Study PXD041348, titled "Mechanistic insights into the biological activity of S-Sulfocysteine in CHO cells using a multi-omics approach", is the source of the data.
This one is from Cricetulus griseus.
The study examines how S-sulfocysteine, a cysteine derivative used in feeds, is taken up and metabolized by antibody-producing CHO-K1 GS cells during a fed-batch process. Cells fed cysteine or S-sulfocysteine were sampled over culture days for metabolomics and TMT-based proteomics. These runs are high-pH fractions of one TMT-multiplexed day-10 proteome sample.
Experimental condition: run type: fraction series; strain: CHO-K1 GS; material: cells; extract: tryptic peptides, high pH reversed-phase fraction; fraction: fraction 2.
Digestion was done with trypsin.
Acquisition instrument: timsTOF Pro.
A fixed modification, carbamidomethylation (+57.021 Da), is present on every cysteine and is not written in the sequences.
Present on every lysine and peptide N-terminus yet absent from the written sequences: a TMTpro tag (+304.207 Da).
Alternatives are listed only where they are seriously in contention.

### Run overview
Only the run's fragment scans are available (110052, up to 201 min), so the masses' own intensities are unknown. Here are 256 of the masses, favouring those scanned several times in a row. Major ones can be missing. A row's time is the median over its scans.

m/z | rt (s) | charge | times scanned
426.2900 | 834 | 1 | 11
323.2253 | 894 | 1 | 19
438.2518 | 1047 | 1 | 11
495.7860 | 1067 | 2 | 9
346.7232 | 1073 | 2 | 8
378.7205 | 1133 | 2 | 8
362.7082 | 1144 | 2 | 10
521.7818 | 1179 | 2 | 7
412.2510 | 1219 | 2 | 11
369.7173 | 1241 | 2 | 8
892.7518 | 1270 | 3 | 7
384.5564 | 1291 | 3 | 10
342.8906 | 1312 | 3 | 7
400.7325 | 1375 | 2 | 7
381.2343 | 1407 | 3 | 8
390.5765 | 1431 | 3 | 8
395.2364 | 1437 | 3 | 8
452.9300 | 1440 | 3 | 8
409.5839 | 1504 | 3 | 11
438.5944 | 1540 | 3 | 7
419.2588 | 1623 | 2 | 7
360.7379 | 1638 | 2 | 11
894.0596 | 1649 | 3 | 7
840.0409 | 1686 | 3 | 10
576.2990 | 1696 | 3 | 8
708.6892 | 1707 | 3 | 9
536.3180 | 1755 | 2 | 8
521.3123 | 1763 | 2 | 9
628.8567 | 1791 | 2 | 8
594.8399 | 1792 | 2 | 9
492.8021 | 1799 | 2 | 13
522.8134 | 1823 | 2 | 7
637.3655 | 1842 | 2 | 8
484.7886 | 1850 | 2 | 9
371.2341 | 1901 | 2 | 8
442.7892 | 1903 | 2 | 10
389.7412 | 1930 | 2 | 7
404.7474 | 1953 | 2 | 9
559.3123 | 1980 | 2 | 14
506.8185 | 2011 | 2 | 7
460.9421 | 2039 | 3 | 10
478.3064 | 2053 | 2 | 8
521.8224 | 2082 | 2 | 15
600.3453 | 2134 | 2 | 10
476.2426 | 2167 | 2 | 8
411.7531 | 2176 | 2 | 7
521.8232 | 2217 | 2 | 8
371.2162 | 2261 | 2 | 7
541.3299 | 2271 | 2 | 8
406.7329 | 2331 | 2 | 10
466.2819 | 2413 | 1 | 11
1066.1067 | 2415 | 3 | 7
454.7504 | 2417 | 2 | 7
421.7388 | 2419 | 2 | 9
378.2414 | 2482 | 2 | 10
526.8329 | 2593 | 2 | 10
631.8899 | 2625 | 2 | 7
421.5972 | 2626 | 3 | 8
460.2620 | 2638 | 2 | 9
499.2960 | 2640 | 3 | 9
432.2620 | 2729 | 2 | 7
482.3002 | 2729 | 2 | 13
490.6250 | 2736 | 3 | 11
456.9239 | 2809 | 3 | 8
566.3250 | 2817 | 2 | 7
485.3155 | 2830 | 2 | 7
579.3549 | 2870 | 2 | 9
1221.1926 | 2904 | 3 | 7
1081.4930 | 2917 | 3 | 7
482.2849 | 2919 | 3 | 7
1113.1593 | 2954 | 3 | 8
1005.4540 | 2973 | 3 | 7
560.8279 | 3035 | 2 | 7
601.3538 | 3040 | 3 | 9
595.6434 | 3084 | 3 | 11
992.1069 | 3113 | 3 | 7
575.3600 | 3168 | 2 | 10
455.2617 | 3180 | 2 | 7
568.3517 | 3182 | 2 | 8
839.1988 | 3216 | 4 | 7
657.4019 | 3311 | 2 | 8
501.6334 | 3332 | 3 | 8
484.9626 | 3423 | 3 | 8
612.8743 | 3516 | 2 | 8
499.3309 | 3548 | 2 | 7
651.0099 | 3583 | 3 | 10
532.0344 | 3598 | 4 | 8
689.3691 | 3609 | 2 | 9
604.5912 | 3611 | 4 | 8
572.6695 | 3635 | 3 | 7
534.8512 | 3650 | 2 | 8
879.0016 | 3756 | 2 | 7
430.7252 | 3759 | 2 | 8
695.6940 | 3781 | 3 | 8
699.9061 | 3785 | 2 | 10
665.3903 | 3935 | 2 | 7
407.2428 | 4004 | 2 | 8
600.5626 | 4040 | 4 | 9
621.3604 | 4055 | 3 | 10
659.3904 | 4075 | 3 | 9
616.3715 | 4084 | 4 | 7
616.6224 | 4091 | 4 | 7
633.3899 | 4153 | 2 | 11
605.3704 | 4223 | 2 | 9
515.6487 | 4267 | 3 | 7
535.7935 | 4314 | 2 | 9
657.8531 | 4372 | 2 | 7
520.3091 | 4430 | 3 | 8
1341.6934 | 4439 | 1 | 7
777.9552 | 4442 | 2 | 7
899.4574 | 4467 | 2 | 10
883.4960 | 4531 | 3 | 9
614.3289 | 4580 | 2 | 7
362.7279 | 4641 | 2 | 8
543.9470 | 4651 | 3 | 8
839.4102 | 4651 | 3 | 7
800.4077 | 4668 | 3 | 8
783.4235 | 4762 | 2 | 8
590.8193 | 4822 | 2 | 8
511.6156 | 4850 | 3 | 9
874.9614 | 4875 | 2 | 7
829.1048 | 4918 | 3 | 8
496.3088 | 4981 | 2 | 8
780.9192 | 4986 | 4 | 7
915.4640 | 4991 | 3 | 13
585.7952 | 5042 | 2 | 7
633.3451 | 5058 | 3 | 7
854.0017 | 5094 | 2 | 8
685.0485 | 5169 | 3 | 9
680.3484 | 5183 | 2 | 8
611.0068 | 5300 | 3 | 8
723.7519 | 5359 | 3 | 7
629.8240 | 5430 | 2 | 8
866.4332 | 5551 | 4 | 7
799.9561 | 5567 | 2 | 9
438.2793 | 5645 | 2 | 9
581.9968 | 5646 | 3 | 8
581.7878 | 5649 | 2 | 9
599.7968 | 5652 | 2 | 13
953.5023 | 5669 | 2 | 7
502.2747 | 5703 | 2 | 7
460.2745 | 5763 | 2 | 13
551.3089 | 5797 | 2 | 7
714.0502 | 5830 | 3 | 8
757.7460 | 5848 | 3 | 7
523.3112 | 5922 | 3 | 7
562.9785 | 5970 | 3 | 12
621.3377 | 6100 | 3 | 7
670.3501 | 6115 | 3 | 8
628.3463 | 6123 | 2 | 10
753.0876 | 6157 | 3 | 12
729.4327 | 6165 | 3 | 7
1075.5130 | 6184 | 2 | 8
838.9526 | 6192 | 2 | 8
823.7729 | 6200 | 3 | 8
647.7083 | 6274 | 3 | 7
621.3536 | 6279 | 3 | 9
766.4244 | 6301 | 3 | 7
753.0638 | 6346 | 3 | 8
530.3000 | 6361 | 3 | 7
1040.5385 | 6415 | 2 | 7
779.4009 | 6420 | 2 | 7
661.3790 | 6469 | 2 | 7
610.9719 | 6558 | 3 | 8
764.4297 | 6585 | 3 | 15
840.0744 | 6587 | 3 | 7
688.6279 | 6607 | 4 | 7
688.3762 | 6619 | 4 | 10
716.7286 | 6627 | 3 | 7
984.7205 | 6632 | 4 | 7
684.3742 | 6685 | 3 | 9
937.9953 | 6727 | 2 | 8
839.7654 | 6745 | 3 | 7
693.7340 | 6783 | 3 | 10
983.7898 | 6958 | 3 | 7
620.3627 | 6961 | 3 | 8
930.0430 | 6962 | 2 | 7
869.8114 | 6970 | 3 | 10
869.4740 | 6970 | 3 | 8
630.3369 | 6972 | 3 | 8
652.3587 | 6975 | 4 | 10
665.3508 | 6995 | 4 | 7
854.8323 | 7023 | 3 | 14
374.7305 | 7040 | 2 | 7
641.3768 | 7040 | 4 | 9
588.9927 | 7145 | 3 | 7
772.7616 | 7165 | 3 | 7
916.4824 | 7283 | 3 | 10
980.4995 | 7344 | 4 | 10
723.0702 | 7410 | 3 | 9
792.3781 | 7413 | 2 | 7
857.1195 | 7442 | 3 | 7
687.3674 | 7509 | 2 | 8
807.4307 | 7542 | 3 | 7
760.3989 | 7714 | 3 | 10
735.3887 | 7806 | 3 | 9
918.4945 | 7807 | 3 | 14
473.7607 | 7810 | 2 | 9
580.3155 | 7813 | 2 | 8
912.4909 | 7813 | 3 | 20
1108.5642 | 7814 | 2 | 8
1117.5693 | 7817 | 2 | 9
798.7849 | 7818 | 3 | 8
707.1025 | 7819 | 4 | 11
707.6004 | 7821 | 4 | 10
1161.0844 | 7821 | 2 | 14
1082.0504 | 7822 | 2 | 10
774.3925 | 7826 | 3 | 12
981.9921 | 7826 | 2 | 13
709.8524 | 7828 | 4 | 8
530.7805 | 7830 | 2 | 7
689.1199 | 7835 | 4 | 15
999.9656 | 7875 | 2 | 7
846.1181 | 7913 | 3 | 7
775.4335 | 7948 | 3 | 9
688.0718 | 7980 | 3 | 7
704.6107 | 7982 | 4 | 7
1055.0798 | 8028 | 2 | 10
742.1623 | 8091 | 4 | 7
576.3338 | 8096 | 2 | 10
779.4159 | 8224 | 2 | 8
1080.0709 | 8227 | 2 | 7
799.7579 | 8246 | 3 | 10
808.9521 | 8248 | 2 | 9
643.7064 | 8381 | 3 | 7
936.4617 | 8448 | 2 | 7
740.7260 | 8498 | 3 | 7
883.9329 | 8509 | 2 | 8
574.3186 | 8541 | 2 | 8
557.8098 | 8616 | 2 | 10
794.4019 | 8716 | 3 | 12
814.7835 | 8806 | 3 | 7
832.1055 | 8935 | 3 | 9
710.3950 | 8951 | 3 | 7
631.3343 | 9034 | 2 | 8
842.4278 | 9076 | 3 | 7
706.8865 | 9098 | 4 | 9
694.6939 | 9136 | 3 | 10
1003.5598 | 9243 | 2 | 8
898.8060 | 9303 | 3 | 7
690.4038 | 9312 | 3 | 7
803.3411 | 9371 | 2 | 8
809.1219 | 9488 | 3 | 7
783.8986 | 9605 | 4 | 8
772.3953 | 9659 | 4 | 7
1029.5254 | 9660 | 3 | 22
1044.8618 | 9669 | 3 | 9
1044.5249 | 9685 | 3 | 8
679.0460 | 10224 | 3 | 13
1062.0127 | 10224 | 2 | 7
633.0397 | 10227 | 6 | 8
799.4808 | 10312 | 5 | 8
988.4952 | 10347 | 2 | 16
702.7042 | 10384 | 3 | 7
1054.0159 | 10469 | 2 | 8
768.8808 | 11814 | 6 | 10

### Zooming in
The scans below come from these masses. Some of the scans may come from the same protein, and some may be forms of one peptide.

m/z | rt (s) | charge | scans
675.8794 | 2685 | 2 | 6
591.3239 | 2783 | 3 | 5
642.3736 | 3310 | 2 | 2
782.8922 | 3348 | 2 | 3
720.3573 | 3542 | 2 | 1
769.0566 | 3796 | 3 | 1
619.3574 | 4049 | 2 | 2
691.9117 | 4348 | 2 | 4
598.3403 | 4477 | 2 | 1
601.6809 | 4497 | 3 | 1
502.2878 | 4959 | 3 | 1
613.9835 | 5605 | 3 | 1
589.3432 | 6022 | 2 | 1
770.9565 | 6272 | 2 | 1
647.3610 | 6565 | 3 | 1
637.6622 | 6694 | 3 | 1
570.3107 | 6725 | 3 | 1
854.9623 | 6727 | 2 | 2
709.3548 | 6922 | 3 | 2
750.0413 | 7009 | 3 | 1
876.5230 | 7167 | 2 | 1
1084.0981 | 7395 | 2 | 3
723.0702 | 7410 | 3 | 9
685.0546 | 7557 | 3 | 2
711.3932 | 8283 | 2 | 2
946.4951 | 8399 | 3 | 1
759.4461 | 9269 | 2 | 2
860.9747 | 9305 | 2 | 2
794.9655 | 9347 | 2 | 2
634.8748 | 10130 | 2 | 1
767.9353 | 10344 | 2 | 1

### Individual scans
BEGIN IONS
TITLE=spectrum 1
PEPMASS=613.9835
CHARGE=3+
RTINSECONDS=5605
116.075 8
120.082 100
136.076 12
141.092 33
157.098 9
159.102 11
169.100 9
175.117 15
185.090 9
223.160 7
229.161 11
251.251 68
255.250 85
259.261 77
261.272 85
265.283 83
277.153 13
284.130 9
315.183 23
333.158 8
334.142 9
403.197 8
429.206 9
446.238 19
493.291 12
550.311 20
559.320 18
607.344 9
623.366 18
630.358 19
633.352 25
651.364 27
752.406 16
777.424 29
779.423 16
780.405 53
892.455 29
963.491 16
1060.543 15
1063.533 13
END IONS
Possible sequences: {"TSGTEPADFALPSSR": "confident"}
Protein: TP53-binding protein 1 (I79_003771, G3H0V2)
Peak identities: imm F 120.08 | y1 175.12 | ADF internal 334.14 | y4-NH3 429.21 | y4 446.24 | b2 493.29 | b3 550.31 | y5 559.32 | a4 623.37 | y6 630.36 | b4-H2O 633.35 | b4 651.36 | a5 752.41 | y7 777.42 | b5 780.41 | y8 892.46 | y9 963.49 | y10 1060.54 | b8 1063.53

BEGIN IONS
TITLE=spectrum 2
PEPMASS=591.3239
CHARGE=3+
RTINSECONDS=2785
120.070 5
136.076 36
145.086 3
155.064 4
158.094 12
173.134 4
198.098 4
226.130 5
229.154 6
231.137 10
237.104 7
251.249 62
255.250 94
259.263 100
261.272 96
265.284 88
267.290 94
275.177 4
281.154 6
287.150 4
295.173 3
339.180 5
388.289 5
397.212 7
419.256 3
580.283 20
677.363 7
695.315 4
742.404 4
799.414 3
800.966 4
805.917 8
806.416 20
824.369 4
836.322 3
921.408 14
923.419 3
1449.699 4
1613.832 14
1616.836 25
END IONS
Possible sequences: {"NKPEDYQGGR": "fairly confident"}
Protein: Protein disulfide-isomerase A6 (Pdia6, A0A8C2MCQ6)
Peak identities: imm Y 136.08 | y3(2+) 145.09 | y1-NH3 158.09 | b1 419.26 | y5 580.28 | y9(2+) 677.36 | y6 695.32 | b7(2+) 742.40 | b9(2+) 799.41 | y7 824.37 | y8 921.41

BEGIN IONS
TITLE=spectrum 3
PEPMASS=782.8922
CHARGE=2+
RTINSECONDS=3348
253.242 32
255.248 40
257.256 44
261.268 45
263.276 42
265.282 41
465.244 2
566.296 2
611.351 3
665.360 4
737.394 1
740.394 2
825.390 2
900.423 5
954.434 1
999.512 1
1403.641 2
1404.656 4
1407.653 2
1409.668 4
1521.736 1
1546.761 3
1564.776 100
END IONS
Possible sequences: {"CTVCECK": "fairly confident"}
Protein: Peroxidasin (Pxdn, G3HBI1)
Peak identities: b1 465.24 | b2 566.30 | y2 611.35 | b3 665.36 | y3 740.39 | b4 825.39 | y4 900.42 | b5 954.43 | parent 1564.78

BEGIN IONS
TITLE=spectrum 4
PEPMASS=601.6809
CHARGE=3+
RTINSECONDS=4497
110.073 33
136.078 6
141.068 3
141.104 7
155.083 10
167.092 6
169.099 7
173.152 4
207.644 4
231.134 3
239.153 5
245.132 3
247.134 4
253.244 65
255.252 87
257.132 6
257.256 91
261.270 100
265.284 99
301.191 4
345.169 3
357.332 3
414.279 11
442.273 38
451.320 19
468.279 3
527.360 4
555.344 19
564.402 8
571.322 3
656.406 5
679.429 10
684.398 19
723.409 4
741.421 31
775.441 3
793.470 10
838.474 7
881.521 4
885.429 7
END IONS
Possible sequences: {"HLEGPATNDLK": "confident"}
Protein: Peroxidasin (Pxdn, G3HBI1)
Peak identities: imm H 110.07 | a1 414.28 | b1 442.27 | y1 451.32 | a2 527.36 | y2 564.40 | a3 656.41 | y3 679.43 | b3 684.40 | b4-H2O 723.41 | b4 741.42 | y4 793.47 | b5 838.47

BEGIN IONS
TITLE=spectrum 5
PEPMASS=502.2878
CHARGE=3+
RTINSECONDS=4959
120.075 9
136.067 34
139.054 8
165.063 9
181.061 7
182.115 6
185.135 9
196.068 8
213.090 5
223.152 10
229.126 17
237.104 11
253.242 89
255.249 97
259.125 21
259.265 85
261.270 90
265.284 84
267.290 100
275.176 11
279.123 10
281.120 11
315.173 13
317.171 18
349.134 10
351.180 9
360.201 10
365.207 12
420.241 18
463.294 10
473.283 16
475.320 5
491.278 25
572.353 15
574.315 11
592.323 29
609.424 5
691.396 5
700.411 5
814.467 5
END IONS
Possible sequences: {"DATVNQVLANR": "fairly confident"}
Protein: Protein disulfide-isomerase A6 (Pdia6, A0A8C2MCQ6)
Peak identities: y3 360.20 | b1 420.24 | y4 473.28 | b2 491.28 | y5 572.35 | b3-H2O 574.32 | b3 592.32 | b4 691.40 | y6 700.41

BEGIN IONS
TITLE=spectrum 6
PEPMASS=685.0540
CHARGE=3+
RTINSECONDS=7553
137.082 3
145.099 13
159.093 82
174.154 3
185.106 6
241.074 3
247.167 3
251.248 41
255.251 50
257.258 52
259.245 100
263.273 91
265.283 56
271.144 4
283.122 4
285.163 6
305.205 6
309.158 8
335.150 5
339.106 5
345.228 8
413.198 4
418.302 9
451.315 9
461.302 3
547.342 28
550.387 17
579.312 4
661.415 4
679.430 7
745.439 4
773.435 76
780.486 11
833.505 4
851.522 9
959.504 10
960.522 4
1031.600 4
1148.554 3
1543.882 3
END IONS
Possible sequences: {"LEPEWATAATEVK": "confident"}
Protein: Protein disulfide-isomerase A6 (Pdia6, A0A8C2MCQ6)
Peak identities: imm W 159.09 | b1 418.30 | y1 451.32 | b2 547.34 | y2 550.39 | y3-H2O 661.42 | y3 679.43 | a4 745.44 | b4 773.44 | y4 780.49 | y5-H2O 833.51 | y5 851.52 | b5 959.50

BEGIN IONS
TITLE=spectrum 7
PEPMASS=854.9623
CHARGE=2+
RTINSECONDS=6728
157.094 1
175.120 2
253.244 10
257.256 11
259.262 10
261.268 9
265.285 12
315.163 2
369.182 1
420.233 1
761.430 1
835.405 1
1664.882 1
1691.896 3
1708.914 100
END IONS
Possible sequences: {"DVIELTPSNFNR": "fairly confident"}
Protein: Protein disulfide-isomerase A6 (Pdia6, A0A8C2MCQ6)
Peak identities: y1 175.12 | b1 420.23 | b4 761.43 | y7 835.41 | parent 1708.91

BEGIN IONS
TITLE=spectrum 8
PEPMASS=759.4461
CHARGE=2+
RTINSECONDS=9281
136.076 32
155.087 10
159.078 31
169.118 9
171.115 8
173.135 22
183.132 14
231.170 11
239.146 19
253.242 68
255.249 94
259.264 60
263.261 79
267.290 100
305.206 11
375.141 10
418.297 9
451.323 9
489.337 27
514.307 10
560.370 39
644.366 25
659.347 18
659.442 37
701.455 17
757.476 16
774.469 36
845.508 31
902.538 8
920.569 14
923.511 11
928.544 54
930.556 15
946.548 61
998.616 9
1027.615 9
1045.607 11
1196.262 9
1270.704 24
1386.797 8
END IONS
Possible sequences: {"LAAVDATVNQVL": "confident"}
Protein: Protein disulfide-isomerase A6 (Pdia6, A0A8C2MCQ6)
Peak identities: y2 231.17 | b1 418.30 | b2 489.34 | b3 560.37 | b4 659.44 | b5 774.47 | b6 845.51 | b7-H2O 928.54 | b7 946.55 | b8-H2O 1027.62 | b8 1045.61 | b10-NH3 1270.70 | b11 1386.80

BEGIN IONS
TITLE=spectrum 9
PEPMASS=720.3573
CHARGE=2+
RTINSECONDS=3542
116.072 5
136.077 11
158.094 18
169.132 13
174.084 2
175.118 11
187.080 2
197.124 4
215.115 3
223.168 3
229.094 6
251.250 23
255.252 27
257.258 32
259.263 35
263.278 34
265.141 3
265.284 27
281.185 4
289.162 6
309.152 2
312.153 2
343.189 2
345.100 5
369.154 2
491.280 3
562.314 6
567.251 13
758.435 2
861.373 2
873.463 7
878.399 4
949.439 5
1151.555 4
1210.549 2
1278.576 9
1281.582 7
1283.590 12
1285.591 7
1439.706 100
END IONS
Possible sequences: {"GEAPVDYDGGR": "confident"}
Protein: Protein disulfide-isomerase A6 (Pdia6, A0A8C2MCQ6)
Peak identities: imm Y 136.08 | y1-NH3 158.09 | y1 175.12 | y2-NH3 215.12 | y3 289.16 | PVD internal 312.15 | b2 491.28 | b3 562.31 | y5 567.25 | b5 758.44 | y8-NH3 861.37 | b6 873.46 | y8 878.40 | y9 949.44 | b8 1151.56 | parent 1439.71

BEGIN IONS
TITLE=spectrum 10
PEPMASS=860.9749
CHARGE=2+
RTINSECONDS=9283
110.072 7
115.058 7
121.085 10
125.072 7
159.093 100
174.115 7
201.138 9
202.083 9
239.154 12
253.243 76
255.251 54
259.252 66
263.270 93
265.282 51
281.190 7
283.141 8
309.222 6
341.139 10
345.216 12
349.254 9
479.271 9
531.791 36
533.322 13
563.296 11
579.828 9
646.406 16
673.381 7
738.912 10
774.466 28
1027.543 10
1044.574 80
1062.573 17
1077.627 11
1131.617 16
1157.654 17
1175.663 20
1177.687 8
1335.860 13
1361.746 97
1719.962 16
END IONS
Possible sequences: {"EVIQSNSLWLVE": "confident"}
Protein: Protein disulfide-isomerase A6 (Pdia6, A0A8C2MCQ6)
Peak identities: imm W 159.09 | b2 533.32 | b3 646.41 | b4 774.47 | b7-H2O 1044.57 | b7 1062.57 | b8-H2O 1157.65 | b8 1175.66 | b9 1361.75

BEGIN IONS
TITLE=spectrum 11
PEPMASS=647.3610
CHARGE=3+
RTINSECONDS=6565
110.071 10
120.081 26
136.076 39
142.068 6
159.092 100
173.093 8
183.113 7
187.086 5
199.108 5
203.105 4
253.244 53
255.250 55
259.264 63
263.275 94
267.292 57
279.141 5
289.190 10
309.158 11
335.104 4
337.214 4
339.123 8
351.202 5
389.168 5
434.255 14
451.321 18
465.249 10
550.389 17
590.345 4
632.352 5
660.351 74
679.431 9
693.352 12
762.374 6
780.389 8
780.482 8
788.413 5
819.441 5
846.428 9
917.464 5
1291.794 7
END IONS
Against scan 6, this peptide measures about 113.08 Da lighter. Shared peaks include that scan's y1, y2, y3 and y4. Moved by the same mass: scan 6's b2 to 434.26 (b1 here), b4 to 660.35 (b3 here), b5 to 846.43 (b4 here).
Possible sequences: {"EPEWATAATEVK": "confident"}
Protein: Protein disulfide-isomerase A6 (Pdia6, A0A8C2MCQ6)
Peak identities: imm W 159.09 | b1 434.26 | y1 451.32 | y2 550.39 | a3 632.35 | b3 660.35 | y3 679.43 | y4 780.48 | b4 846.43 | b5 917.46

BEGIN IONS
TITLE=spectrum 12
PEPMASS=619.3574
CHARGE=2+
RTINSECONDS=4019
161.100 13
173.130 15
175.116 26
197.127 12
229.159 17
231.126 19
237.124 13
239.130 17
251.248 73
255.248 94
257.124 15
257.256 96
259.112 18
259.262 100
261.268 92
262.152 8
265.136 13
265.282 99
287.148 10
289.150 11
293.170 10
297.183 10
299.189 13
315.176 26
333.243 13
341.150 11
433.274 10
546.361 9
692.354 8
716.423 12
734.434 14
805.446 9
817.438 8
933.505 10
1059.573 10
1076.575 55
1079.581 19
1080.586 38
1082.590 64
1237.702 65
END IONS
Possible sequences: {"QITSLESR": "fairly confident"}
Protein: Peroxidasin (Pxdn, G3HBI1)
Peak identities: y1 175.12 | y2 262.15 | y5-H2O(2+) 287.15 | b1 433.27 | b2 546.36 | y6 692.35 | b4-H2O 716.42 | b4 734.43 | y7 805.45 | parent 1237.70

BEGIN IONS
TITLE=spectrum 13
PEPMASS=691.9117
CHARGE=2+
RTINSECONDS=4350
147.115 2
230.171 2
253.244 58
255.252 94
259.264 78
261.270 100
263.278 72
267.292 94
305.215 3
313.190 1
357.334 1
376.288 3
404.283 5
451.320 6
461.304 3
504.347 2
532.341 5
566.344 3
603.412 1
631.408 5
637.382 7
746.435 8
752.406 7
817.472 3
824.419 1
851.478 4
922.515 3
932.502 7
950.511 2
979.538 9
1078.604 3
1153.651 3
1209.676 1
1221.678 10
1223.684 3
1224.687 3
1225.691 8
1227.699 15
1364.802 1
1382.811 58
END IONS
Possible sequences: {"VGAVDADK": "fairly confident"}
Protein: Protein disulfide-isomerase A6 (Pdia6, A0A8C2MCQ6)
Peak identities: intact tag 305.22 | a1 376.29 | b1 404.28 | y1 451.32 | b2 461.30 | a3 504.35 | b3 532.34 | y2 566.34 | a4 603.41 | b4 631.41 | y3 637.38 | b5 746.44 | y4 752.41 | b6 817.47 | y5 851.48 | y6 922.52 | b7 932.50 | y7 979.54 | parent 1382.81

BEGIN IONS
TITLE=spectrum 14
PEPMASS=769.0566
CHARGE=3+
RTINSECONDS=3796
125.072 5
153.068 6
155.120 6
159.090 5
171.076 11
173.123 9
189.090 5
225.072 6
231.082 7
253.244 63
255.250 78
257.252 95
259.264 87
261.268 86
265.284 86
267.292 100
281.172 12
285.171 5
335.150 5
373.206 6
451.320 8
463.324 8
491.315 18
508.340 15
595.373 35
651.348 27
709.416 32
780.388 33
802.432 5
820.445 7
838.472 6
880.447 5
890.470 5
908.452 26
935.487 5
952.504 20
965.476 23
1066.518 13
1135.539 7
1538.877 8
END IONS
Possible sequences: {"SVCEQGTSTVDQNSGK": "confident"}
Protein: TP53-binding protein 1 (I79_003771, G3H0V2)
Peak identities: y1 451.32 | a2 463.32 | b2 491.32 | y2 508.34 | y3 595.37 | b3 651.35 | y4 709.42 | b4 780.39 | y5-NH3 820.45 | a5 880.45 | b5 908.45 | y6 952.50 | b6 965.48 | b7 1066.52 | b8-H2O 1135.54

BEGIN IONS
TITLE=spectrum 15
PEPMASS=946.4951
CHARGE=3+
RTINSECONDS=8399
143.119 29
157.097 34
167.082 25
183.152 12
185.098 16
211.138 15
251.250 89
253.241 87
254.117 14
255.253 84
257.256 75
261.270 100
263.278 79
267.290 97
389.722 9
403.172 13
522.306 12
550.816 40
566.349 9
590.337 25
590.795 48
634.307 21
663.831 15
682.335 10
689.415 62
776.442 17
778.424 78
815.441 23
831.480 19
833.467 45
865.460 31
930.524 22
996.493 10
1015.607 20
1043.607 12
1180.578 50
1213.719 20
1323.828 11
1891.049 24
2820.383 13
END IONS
Possible sequences: {"DAVVSGPLGIEDISPSMSPDDK": "confident"}
Protein: TP53-binding protein 1 (I79_003771, G3H0V2)
Peak identities: y4(2+) 389.72 | y2 566.35 | b3 590.34 | y8(2+) 590.80 | y9(2+) 634.31 | y10-NH3(2+) 682.34 | b4 689.42 | b5 776.44 | y4 778.42 | b6 833.47 | y5 865.46 | b7 930.52 | y6 996.49 | a8 1015.61 | b8 1043.61 | y8 1180.58 | b10 1213.72

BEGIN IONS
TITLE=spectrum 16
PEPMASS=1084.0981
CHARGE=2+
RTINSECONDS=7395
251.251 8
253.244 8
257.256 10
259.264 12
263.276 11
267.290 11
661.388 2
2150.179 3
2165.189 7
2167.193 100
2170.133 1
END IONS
Possible sequences: {"NLEPEWATAATEVK": "tentative"}
Protein: Protein disulfide-isomerase A6 (Pdia6, A0A8C2MCQ6), if the peptide is right
Peak identities: b3 661.39 | parent 2167.19

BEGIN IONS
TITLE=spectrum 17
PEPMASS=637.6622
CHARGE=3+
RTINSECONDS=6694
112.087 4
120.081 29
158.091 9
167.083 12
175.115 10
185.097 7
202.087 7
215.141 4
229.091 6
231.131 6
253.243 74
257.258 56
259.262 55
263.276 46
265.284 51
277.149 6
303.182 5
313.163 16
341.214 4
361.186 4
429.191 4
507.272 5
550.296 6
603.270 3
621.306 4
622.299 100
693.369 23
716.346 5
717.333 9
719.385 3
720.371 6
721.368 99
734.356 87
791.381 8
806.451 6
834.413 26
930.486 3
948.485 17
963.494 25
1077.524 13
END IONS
Possible sequences: {"SDDVIELTPSNFNR": "fairly confident"}
Protein: Protein disulfide-isomerase A6 (Pdia6, A0A8C2MCQ6)
Peak identities: imm R-NH3 112.09 | imm F 120.08 | y1-NH3 158.09 | b2 507.27 | b3 622.30 | a4 693.37 | y6-H2O 716.35 | y6-NH3 717.33 | b4 721.37 | y6 734.36 | y8 948.49 | b6 963.49 | y9 1077.52

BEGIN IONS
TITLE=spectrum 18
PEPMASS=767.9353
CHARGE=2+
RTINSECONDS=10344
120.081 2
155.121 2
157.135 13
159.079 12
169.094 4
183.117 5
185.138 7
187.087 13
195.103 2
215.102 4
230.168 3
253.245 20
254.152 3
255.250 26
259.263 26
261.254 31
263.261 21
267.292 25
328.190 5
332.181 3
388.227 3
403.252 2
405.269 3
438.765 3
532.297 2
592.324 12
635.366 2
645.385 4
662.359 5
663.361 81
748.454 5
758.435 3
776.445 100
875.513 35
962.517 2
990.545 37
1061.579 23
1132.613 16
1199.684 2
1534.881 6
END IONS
Possible sequences: {"TGEAIVDAALSAL": "confident"}
Protein: Protein disulfide-isomerase A6 (Pdia6, A0A8C2MCQ6)
Peak identities: VD internal 215.10 | y4 403.25 | b3 592.32 | a4 635.37 | b4 663.36 | a5 748.45 | b5-H2O 758.44 | b5 776.45 | b6 875.51 | b7 990.55 | b8 1061.58 | b9 1132.61

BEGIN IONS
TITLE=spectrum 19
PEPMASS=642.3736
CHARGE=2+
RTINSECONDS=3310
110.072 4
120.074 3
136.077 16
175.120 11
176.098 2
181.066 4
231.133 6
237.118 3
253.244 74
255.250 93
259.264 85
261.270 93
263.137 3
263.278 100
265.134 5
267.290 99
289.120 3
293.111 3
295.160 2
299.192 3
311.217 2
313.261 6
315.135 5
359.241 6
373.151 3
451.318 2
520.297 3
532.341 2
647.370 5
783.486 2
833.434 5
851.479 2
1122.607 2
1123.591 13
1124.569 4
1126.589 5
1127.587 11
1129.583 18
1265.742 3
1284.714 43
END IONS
Possible sequences: {"GAVDADK": "tentative"}
Protein: Protein disulfide-isomerase A6 (Pdia6, A0A8C2MCQ6), if the peptide is right
Peak identities: y1 451.32 | b3 532.34 | b4 647.37 | b6 833.43 | y5 851.48

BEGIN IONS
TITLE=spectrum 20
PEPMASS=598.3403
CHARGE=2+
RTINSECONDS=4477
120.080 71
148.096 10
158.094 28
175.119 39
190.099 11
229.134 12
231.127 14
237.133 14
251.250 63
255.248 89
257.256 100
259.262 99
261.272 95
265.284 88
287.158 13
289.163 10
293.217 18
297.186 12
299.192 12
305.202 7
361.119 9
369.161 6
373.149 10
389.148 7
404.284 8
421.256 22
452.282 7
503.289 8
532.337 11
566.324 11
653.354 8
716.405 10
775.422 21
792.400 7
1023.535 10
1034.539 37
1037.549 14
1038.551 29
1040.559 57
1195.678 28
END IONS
Possible sequences: {"VQQDVFR": "fairly confident"}
Protein: Peroxidasin (Pxdn, G3HBI1)
Peak identities: imm F 120.08 | y1-NH3 158.09 | y1 175.12 | b1 404.28 | y3 421.26 | b2 532.34 | b4 775.42 | y6 792.40 | parent 1195.68

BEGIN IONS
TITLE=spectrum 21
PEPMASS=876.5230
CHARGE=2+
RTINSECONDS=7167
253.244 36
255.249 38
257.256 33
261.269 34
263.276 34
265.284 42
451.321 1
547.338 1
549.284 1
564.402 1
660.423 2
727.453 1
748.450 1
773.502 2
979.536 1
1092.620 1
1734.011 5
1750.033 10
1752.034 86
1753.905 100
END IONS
Possible sequences: {"LEIINEDVAK": "leaning"}
Protein: Protein disulfide-isomerase A6 (Pdia6, A0A8C2MCQ6), if the peptide is right
Peak identities: y1 451.32 | b2 547.34 | b3 660.42 | b4 773.50 | y6 979.54 | y7 1092.62 | parent 1752.03

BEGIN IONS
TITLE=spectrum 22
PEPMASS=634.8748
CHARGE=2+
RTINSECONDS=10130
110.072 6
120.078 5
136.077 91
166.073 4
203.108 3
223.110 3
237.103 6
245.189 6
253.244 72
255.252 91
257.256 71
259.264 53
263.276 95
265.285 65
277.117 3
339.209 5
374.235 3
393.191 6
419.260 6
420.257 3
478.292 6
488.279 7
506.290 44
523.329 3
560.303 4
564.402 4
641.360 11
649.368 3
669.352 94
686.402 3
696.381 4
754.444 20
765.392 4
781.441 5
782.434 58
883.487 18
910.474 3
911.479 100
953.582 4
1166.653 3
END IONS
Possible sequences: {"NSYLEILL": "confident"}
Protein: Protein disulfide-isomerase A6 (Pdia6, A0A8C2MCQ6)
Peak identities: imm Y 136.08 | y2 245.19 | b1 419.26 | a2 478.29 | b2-H2O 488.28 | b2 506.29 | a3 641.36 | b3 669.35 | a4 754.44 | b4 782.43 | a5 883.49 | b5 911.48

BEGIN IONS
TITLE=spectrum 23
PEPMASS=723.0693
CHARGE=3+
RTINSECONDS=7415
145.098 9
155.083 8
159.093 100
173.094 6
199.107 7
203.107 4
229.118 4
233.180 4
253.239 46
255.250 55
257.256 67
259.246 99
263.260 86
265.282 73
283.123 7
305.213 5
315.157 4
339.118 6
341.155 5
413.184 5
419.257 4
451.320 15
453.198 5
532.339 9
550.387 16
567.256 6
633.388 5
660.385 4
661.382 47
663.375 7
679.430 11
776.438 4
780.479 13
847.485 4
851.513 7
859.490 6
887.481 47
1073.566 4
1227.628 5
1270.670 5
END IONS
Relative to scan 6, the neutral mass is about 114.05 Da heavier. Shared peaks include scan 6's y1, y2, y3, y4 and y5. Shifted by that mass: scan 6's b1 to 532.34 (b2 here), b2 to 661.38 (b3 here), b4 to 887.48 (b5 here), b5 to 1073.57 (b6 here).
Possible sequences: {"NLEPEWATAATEVK": "confident"}
Protein: Protein disulfide-isomerase A6 (Pdia6, A0A8C2MCQ6)
Peak identities: imm W 159.09 | intact tag 305.21 | PEW internal 413.18 | b1 419.26 | y1 451.32 | b2 532.34 | y2 550.39 | a3 633.39 | b3 661.38 | y3 679.43 | y4 780.48 | y5 851.51 | b5 887.48 | b6 1073.57 | b8-H2O 1227.63

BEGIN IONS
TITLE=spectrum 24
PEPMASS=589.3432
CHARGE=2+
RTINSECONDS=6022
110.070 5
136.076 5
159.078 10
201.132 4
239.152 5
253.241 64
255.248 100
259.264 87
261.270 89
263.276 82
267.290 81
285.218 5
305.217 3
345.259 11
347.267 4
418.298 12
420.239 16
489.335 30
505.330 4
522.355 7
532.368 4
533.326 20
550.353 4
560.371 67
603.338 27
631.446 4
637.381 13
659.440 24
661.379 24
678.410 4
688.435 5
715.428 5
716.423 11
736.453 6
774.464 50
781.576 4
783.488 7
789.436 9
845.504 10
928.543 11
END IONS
Compared with scan 8, this peptide measures about 340.21 Da lighter. Shared peaks include that scan's b1, b2, b3, b4, b5 and b6.
Possible sequences: {"LAAVDATVN": "confident"}
Protein: Protein disulfide-isomerase A6 (Pdia6, A0A8C2MCQ6)
Peak identities: b1 418.30 | b2 489.34 | b3 560.37 | a4 631.45 | b4 659.44 | b5 774.46 | b6 845.50 | b7-H2O 928.54

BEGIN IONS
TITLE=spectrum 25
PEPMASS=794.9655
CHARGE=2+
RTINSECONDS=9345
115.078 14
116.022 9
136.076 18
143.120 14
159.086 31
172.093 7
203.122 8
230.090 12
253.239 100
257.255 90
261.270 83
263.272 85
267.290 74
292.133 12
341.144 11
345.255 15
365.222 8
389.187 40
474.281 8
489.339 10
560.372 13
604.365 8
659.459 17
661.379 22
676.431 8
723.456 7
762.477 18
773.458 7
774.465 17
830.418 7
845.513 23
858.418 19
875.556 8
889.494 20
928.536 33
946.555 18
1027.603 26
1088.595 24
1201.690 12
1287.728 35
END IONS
Compared with scan 8, this peptide measures about 71.04 Da heavier. Recurring here: that scan's b2, b3, b5, b6 and b7.
Possible sequences: {"LAAVDATVNQVLA": "confident"}
Protein: Protein disulfide-isomerase A6 (Pdia6, A0A8C2MCQ6)
Peak identities: b2 489.34 | b3 560.37 | b5 774.47 | b6 845.51 | b7-H2O 928.54 | b7 946.56 | b8-H2O 1027.60 | b10 1287.73

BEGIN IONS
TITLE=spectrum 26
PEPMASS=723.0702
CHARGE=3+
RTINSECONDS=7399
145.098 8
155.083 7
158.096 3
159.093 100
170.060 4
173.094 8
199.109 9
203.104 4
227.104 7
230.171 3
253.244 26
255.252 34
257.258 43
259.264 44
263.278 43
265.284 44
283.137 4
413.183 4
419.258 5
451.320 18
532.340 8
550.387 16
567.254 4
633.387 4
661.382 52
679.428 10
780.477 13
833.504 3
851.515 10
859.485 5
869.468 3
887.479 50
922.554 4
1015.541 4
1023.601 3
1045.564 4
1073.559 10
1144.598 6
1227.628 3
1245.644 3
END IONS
The same precursor as scan 23 and at about the same time. The peaks in common include scan 23's b3, b5, b6, y1, y2, y3, y4 and y5.
Possible sequences: {"NLEPEWATAATEVK": "confident"}
Protein: Protein disulfide-isomerase A6 (Pdia6, A0A8C2MCQ6)
Peak identities: AT-CO internal 145.10 | AT-H2O internal 155.08 | imm W 159.09 | AT internal 173.09 | EP-CO internal 199.11 | EP internal 227.10 | PEW internal 413.18 | b1 419.26 | y1 451.32 | b2 532.34 | y2 550.39 | a3 633.39 | b3 661.38 | y3 679.43 | y4 780.48 | y5-H2O 833.50 | y5 851.52 | a5 859.49 | b5-H2O 869.47 | b5 887.48 | y6 922.55 | y7 1023.60 | a6 1045.56 | b6 1073.56 | b7 1144.60 | b8-H2O 1227.63 | b8 1245.64

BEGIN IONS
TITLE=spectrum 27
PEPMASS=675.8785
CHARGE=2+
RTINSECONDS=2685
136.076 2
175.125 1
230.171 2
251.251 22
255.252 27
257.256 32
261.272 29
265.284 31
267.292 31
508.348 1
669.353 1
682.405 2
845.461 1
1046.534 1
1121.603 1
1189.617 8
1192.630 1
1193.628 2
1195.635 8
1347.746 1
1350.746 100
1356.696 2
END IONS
Possible sequences: {"SGGYSSGK": "fairly confident"}
Protein: Protein disulfide-isomerase A6 (Pdia6, A0A8C2MCQ6)
Peak identities: imm Y 136.08 | y2 508.35 | b4 669.35 | y4 682.41 | y5 845.46 | parent 1350.75

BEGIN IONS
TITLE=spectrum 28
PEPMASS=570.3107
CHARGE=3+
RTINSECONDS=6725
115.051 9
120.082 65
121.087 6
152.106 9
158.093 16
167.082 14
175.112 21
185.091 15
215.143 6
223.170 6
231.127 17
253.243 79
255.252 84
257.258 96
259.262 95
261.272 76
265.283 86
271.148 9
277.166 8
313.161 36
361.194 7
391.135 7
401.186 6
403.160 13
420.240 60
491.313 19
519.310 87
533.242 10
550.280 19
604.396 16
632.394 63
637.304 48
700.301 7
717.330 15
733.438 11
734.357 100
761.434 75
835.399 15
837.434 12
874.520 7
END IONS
Same neutral mass as scan 7, at another charge and at about the same time. Recurring here: that scan's b1, b4 and y7.
Possible sequences: {"DVIELTPSNFNR": "confident"}
Protein: Protein disulfide-isomerase A6 (Pdia6, A0A8C2MCQ6)
Peak identities: imm F 120.08 | imm F iso1 121.09 | y1-NH3 158.09 | PS-H2O internal 167.08 | PS internal 185.09 | b1 420.24 | a2 491.31 | b2 519.31 | y4-NH3 533.24 | a3 604.40 | b3 632.39 | y5 637.30 | y6-NH3 717.33 | a4 733.44 | y6 734.36 | b4 761.43 | y7 835.40 | b5 874.52

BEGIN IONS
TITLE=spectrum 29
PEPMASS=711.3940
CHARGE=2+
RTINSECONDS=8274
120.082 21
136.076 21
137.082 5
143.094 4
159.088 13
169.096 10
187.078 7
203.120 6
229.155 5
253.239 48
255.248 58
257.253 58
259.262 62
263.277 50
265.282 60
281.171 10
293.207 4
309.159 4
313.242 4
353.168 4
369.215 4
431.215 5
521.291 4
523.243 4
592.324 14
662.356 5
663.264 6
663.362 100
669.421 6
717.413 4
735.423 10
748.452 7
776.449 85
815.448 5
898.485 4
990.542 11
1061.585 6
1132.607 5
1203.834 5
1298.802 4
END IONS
Relative to scan 18, the neutral mass is about 113.08 Da lighter. The peaks in common include that scan's b3, b4, b5, b7, b8 and b9.
Possible sequences: {"TGEAIVDAALSA": "confident"}
Protein: Protein disulfide-isomerase A6 (Pdia6, A0A8C2MCQ6)
Peak identities: b3 592.32 | b4 663.36 | a5 748.45 | b5 776.45 | b7 990.54 | b8 1061.59 | b9 1132.61

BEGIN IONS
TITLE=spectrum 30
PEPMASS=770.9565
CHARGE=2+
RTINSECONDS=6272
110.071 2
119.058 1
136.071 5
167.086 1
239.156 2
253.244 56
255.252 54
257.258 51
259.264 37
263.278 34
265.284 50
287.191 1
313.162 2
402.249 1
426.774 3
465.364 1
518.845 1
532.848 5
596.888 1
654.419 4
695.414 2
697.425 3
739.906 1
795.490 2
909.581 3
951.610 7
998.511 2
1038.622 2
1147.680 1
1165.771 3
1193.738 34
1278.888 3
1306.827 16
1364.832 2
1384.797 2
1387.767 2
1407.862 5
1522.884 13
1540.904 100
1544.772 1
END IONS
Possible sequences: {"KDVIELTD": "leaning"}
Protein: Protein disulfide-isomerase A6 (Pdia6, A0A8C2MCQ6), if the peptide is right
Peak identities: b4(2+) 532.85 | b3 951.61 | b5 1193.74 | b6 1306.83 | b7 1407.86 | parent 1540.90

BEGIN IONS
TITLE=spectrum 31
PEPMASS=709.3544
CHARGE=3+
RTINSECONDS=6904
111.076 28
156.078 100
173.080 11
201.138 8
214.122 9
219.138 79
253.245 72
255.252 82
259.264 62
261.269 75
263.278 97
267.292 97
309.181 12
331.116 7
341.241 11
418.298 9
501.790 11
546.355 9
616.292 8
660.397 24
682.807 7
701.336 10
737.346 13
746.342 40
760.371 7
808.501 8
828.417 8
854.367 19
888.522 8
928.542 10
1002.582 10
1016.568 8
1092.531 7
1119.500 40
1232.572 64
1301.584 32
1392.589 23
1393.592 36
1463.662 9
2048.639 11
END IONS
Possible sequences: {"MCEEHQLCVVAVLPH": "tentative"}
Protein: Protein disulfide-isomerase A6 (Pdia6, A0A8C2MCQ6), if the peptide is right
Peak identities: y1 156.08 | b9-H2O(2+) 737.35 | b9(2+) 746.34 | b4 854.37 | b6 1119.50 | b7 1232.57 | b8 1392.59 | b8 iso1 1393.59

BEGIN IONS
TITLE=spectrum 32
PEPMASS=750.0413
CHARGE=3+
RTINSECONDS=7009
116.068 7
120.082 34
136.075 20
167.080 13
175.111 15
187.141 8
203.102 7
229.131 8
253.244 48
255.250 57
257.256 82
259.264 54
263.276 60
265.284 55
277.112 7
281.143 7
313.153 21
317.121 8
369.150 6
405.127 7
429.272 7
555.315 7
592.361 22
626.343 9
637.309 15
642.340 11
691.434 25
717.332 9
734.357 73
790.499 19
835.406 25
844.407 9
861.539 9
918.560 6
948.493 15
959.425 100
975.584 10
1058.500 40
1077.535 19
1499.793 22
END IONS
Compared with scan 17, this peptide measures about 337.14 Da heavier. Shared peaks include scan 17's y6, y8 and y9. Shifted by that mass: scan 17's b2 to 844.41 (b5 here), b3 to 959.43 (b6 here), b4 to 1058.50 (b7 here).
Possible sequences: {"YSSSDDVIELTPSNFNR": "confident"}
Protein: Protein disulfide-isomerase A6 (Pdia6, A0A8C2MCQ6)
Peak identities: imm F 120.08 | imm Y 136.08 | SSDD internal 405.13 | b2 555.32 | y5 637.31 | b3 642.34 | y6-NH3 717.33 | y6 734.36 | y7 835.41 | b5 844.41 | y8 948.49 | b6 959.43 | b7 1058.50 | y9 1077.54

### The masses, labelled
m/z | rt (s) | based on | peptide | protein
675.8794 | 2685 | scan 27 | SGGYSSGK | Pdia6
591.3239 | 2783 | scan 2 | NKPEDYQGGR | Pdia6
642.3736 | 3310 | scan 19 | GAVDADK (only a guess) | Pdia6, if the peptide is right
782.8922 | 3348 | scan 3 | CTVCECK | Pxdn
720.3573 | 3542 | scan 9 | GEAPVDYDGGR | Pdia6
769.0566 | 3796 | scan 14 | SVCEQGTSTVDQNSGK | TP53-binding protein 1 (G3H0V2)
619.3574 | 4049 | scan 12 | QITSLESR | Pxdn
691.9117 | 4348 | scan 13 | VGAVDADK | Pdia6
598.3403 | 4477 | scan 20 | VQQDVFR | Pxdn
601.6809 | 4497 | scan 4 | HLEGPATNDLK | Pxdn
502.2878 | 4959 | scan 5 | DATVNQVLANR | Pdia6
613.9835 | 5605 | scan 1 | TSGTEPADFALPSSR | TP53-binding protein 1 (G3H0V2)
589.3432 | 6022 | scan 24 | LAAVDATVN | Pdia6
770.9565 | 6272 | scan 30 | KDVIELTD (uncertain) | Pdia6, if the peptide is right
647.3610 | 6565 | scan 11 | EPEWATAATEVK | Pdia6
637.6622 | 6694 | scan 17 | SDDVIELTPSNFNR | Pdia6
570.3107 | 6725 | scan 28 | DVIELTPSNFNR | Pdia6
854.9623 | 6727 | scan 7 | DVIELTPSNFNR | Pdia6
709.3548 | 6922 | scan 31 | MCEEHQLCVVAVLPH (uncertain) | Pdia6, if the peptide is right
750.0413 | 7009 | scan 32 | YSSSDDVIELTPSNFNR | Pdia6
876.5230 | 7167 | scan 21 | LEIINEDVAK (uncertain) | Pdia6, if the peptide is right
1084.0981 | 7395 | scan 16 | NLEPEWATAATEVK (uncertain) | Pdia6, if the peptide is right
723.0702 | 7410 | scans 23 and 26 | NLEPEWATAATEVK | Pdia6
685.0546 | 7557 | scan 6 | LEPEWATAATEVK | Pdia6
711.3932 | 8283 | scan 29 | TGEAIVDAALSA | Pdia6
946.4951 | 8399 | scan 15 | DAVVSGPLGIEDISPSMSPDDK | TP53-binding protein 1 (G3H0V2)
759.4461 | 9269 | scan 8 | LAAVDATVNQVL | Pdia6
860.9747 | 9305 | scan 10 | EVIQSNSLWLVE | Pdia6
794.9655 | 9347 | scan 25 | LAAVDATVNQVLA | Pdia6
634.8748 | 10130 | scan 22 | NSYLEILL | Pdia6
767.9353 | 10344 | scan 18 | TGEAIVDAALSAL | Pdia6

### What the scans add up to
- Scans 1, 14 and 15: 3 peptides of TP53-binding protein 1 (I79_003771, G3H0V2). These scans cover residues 1155-1170, 1318-1332 and 1390-1411 of its 1952 residues.
- Scans 2, 5, 6, 7, 8, 9, 10, 11, 13, 17, 18, 22, 23, 24, 25, 26, 27, 28, 29 and 32: 18 peptides of Protein disulfide-isomerase A6 (Pdia6, A0A8C2MCQ6). These scans cover residues 26-54, 83-90, 114-136, 148-155, 200-213, 222-236, 251-261 and 319-326 of its 445 residues. Scans 16, 19, 21, 30 and 31 may belong here too.
- Scans 3, 4, 12 and 20: 4 peptides of Peroxidasin (Pxdn, G3HBI1). These scans cover residues 1281-1287, 1372-1382, 1398-1405 and 1430-1436 of its 1475 residues.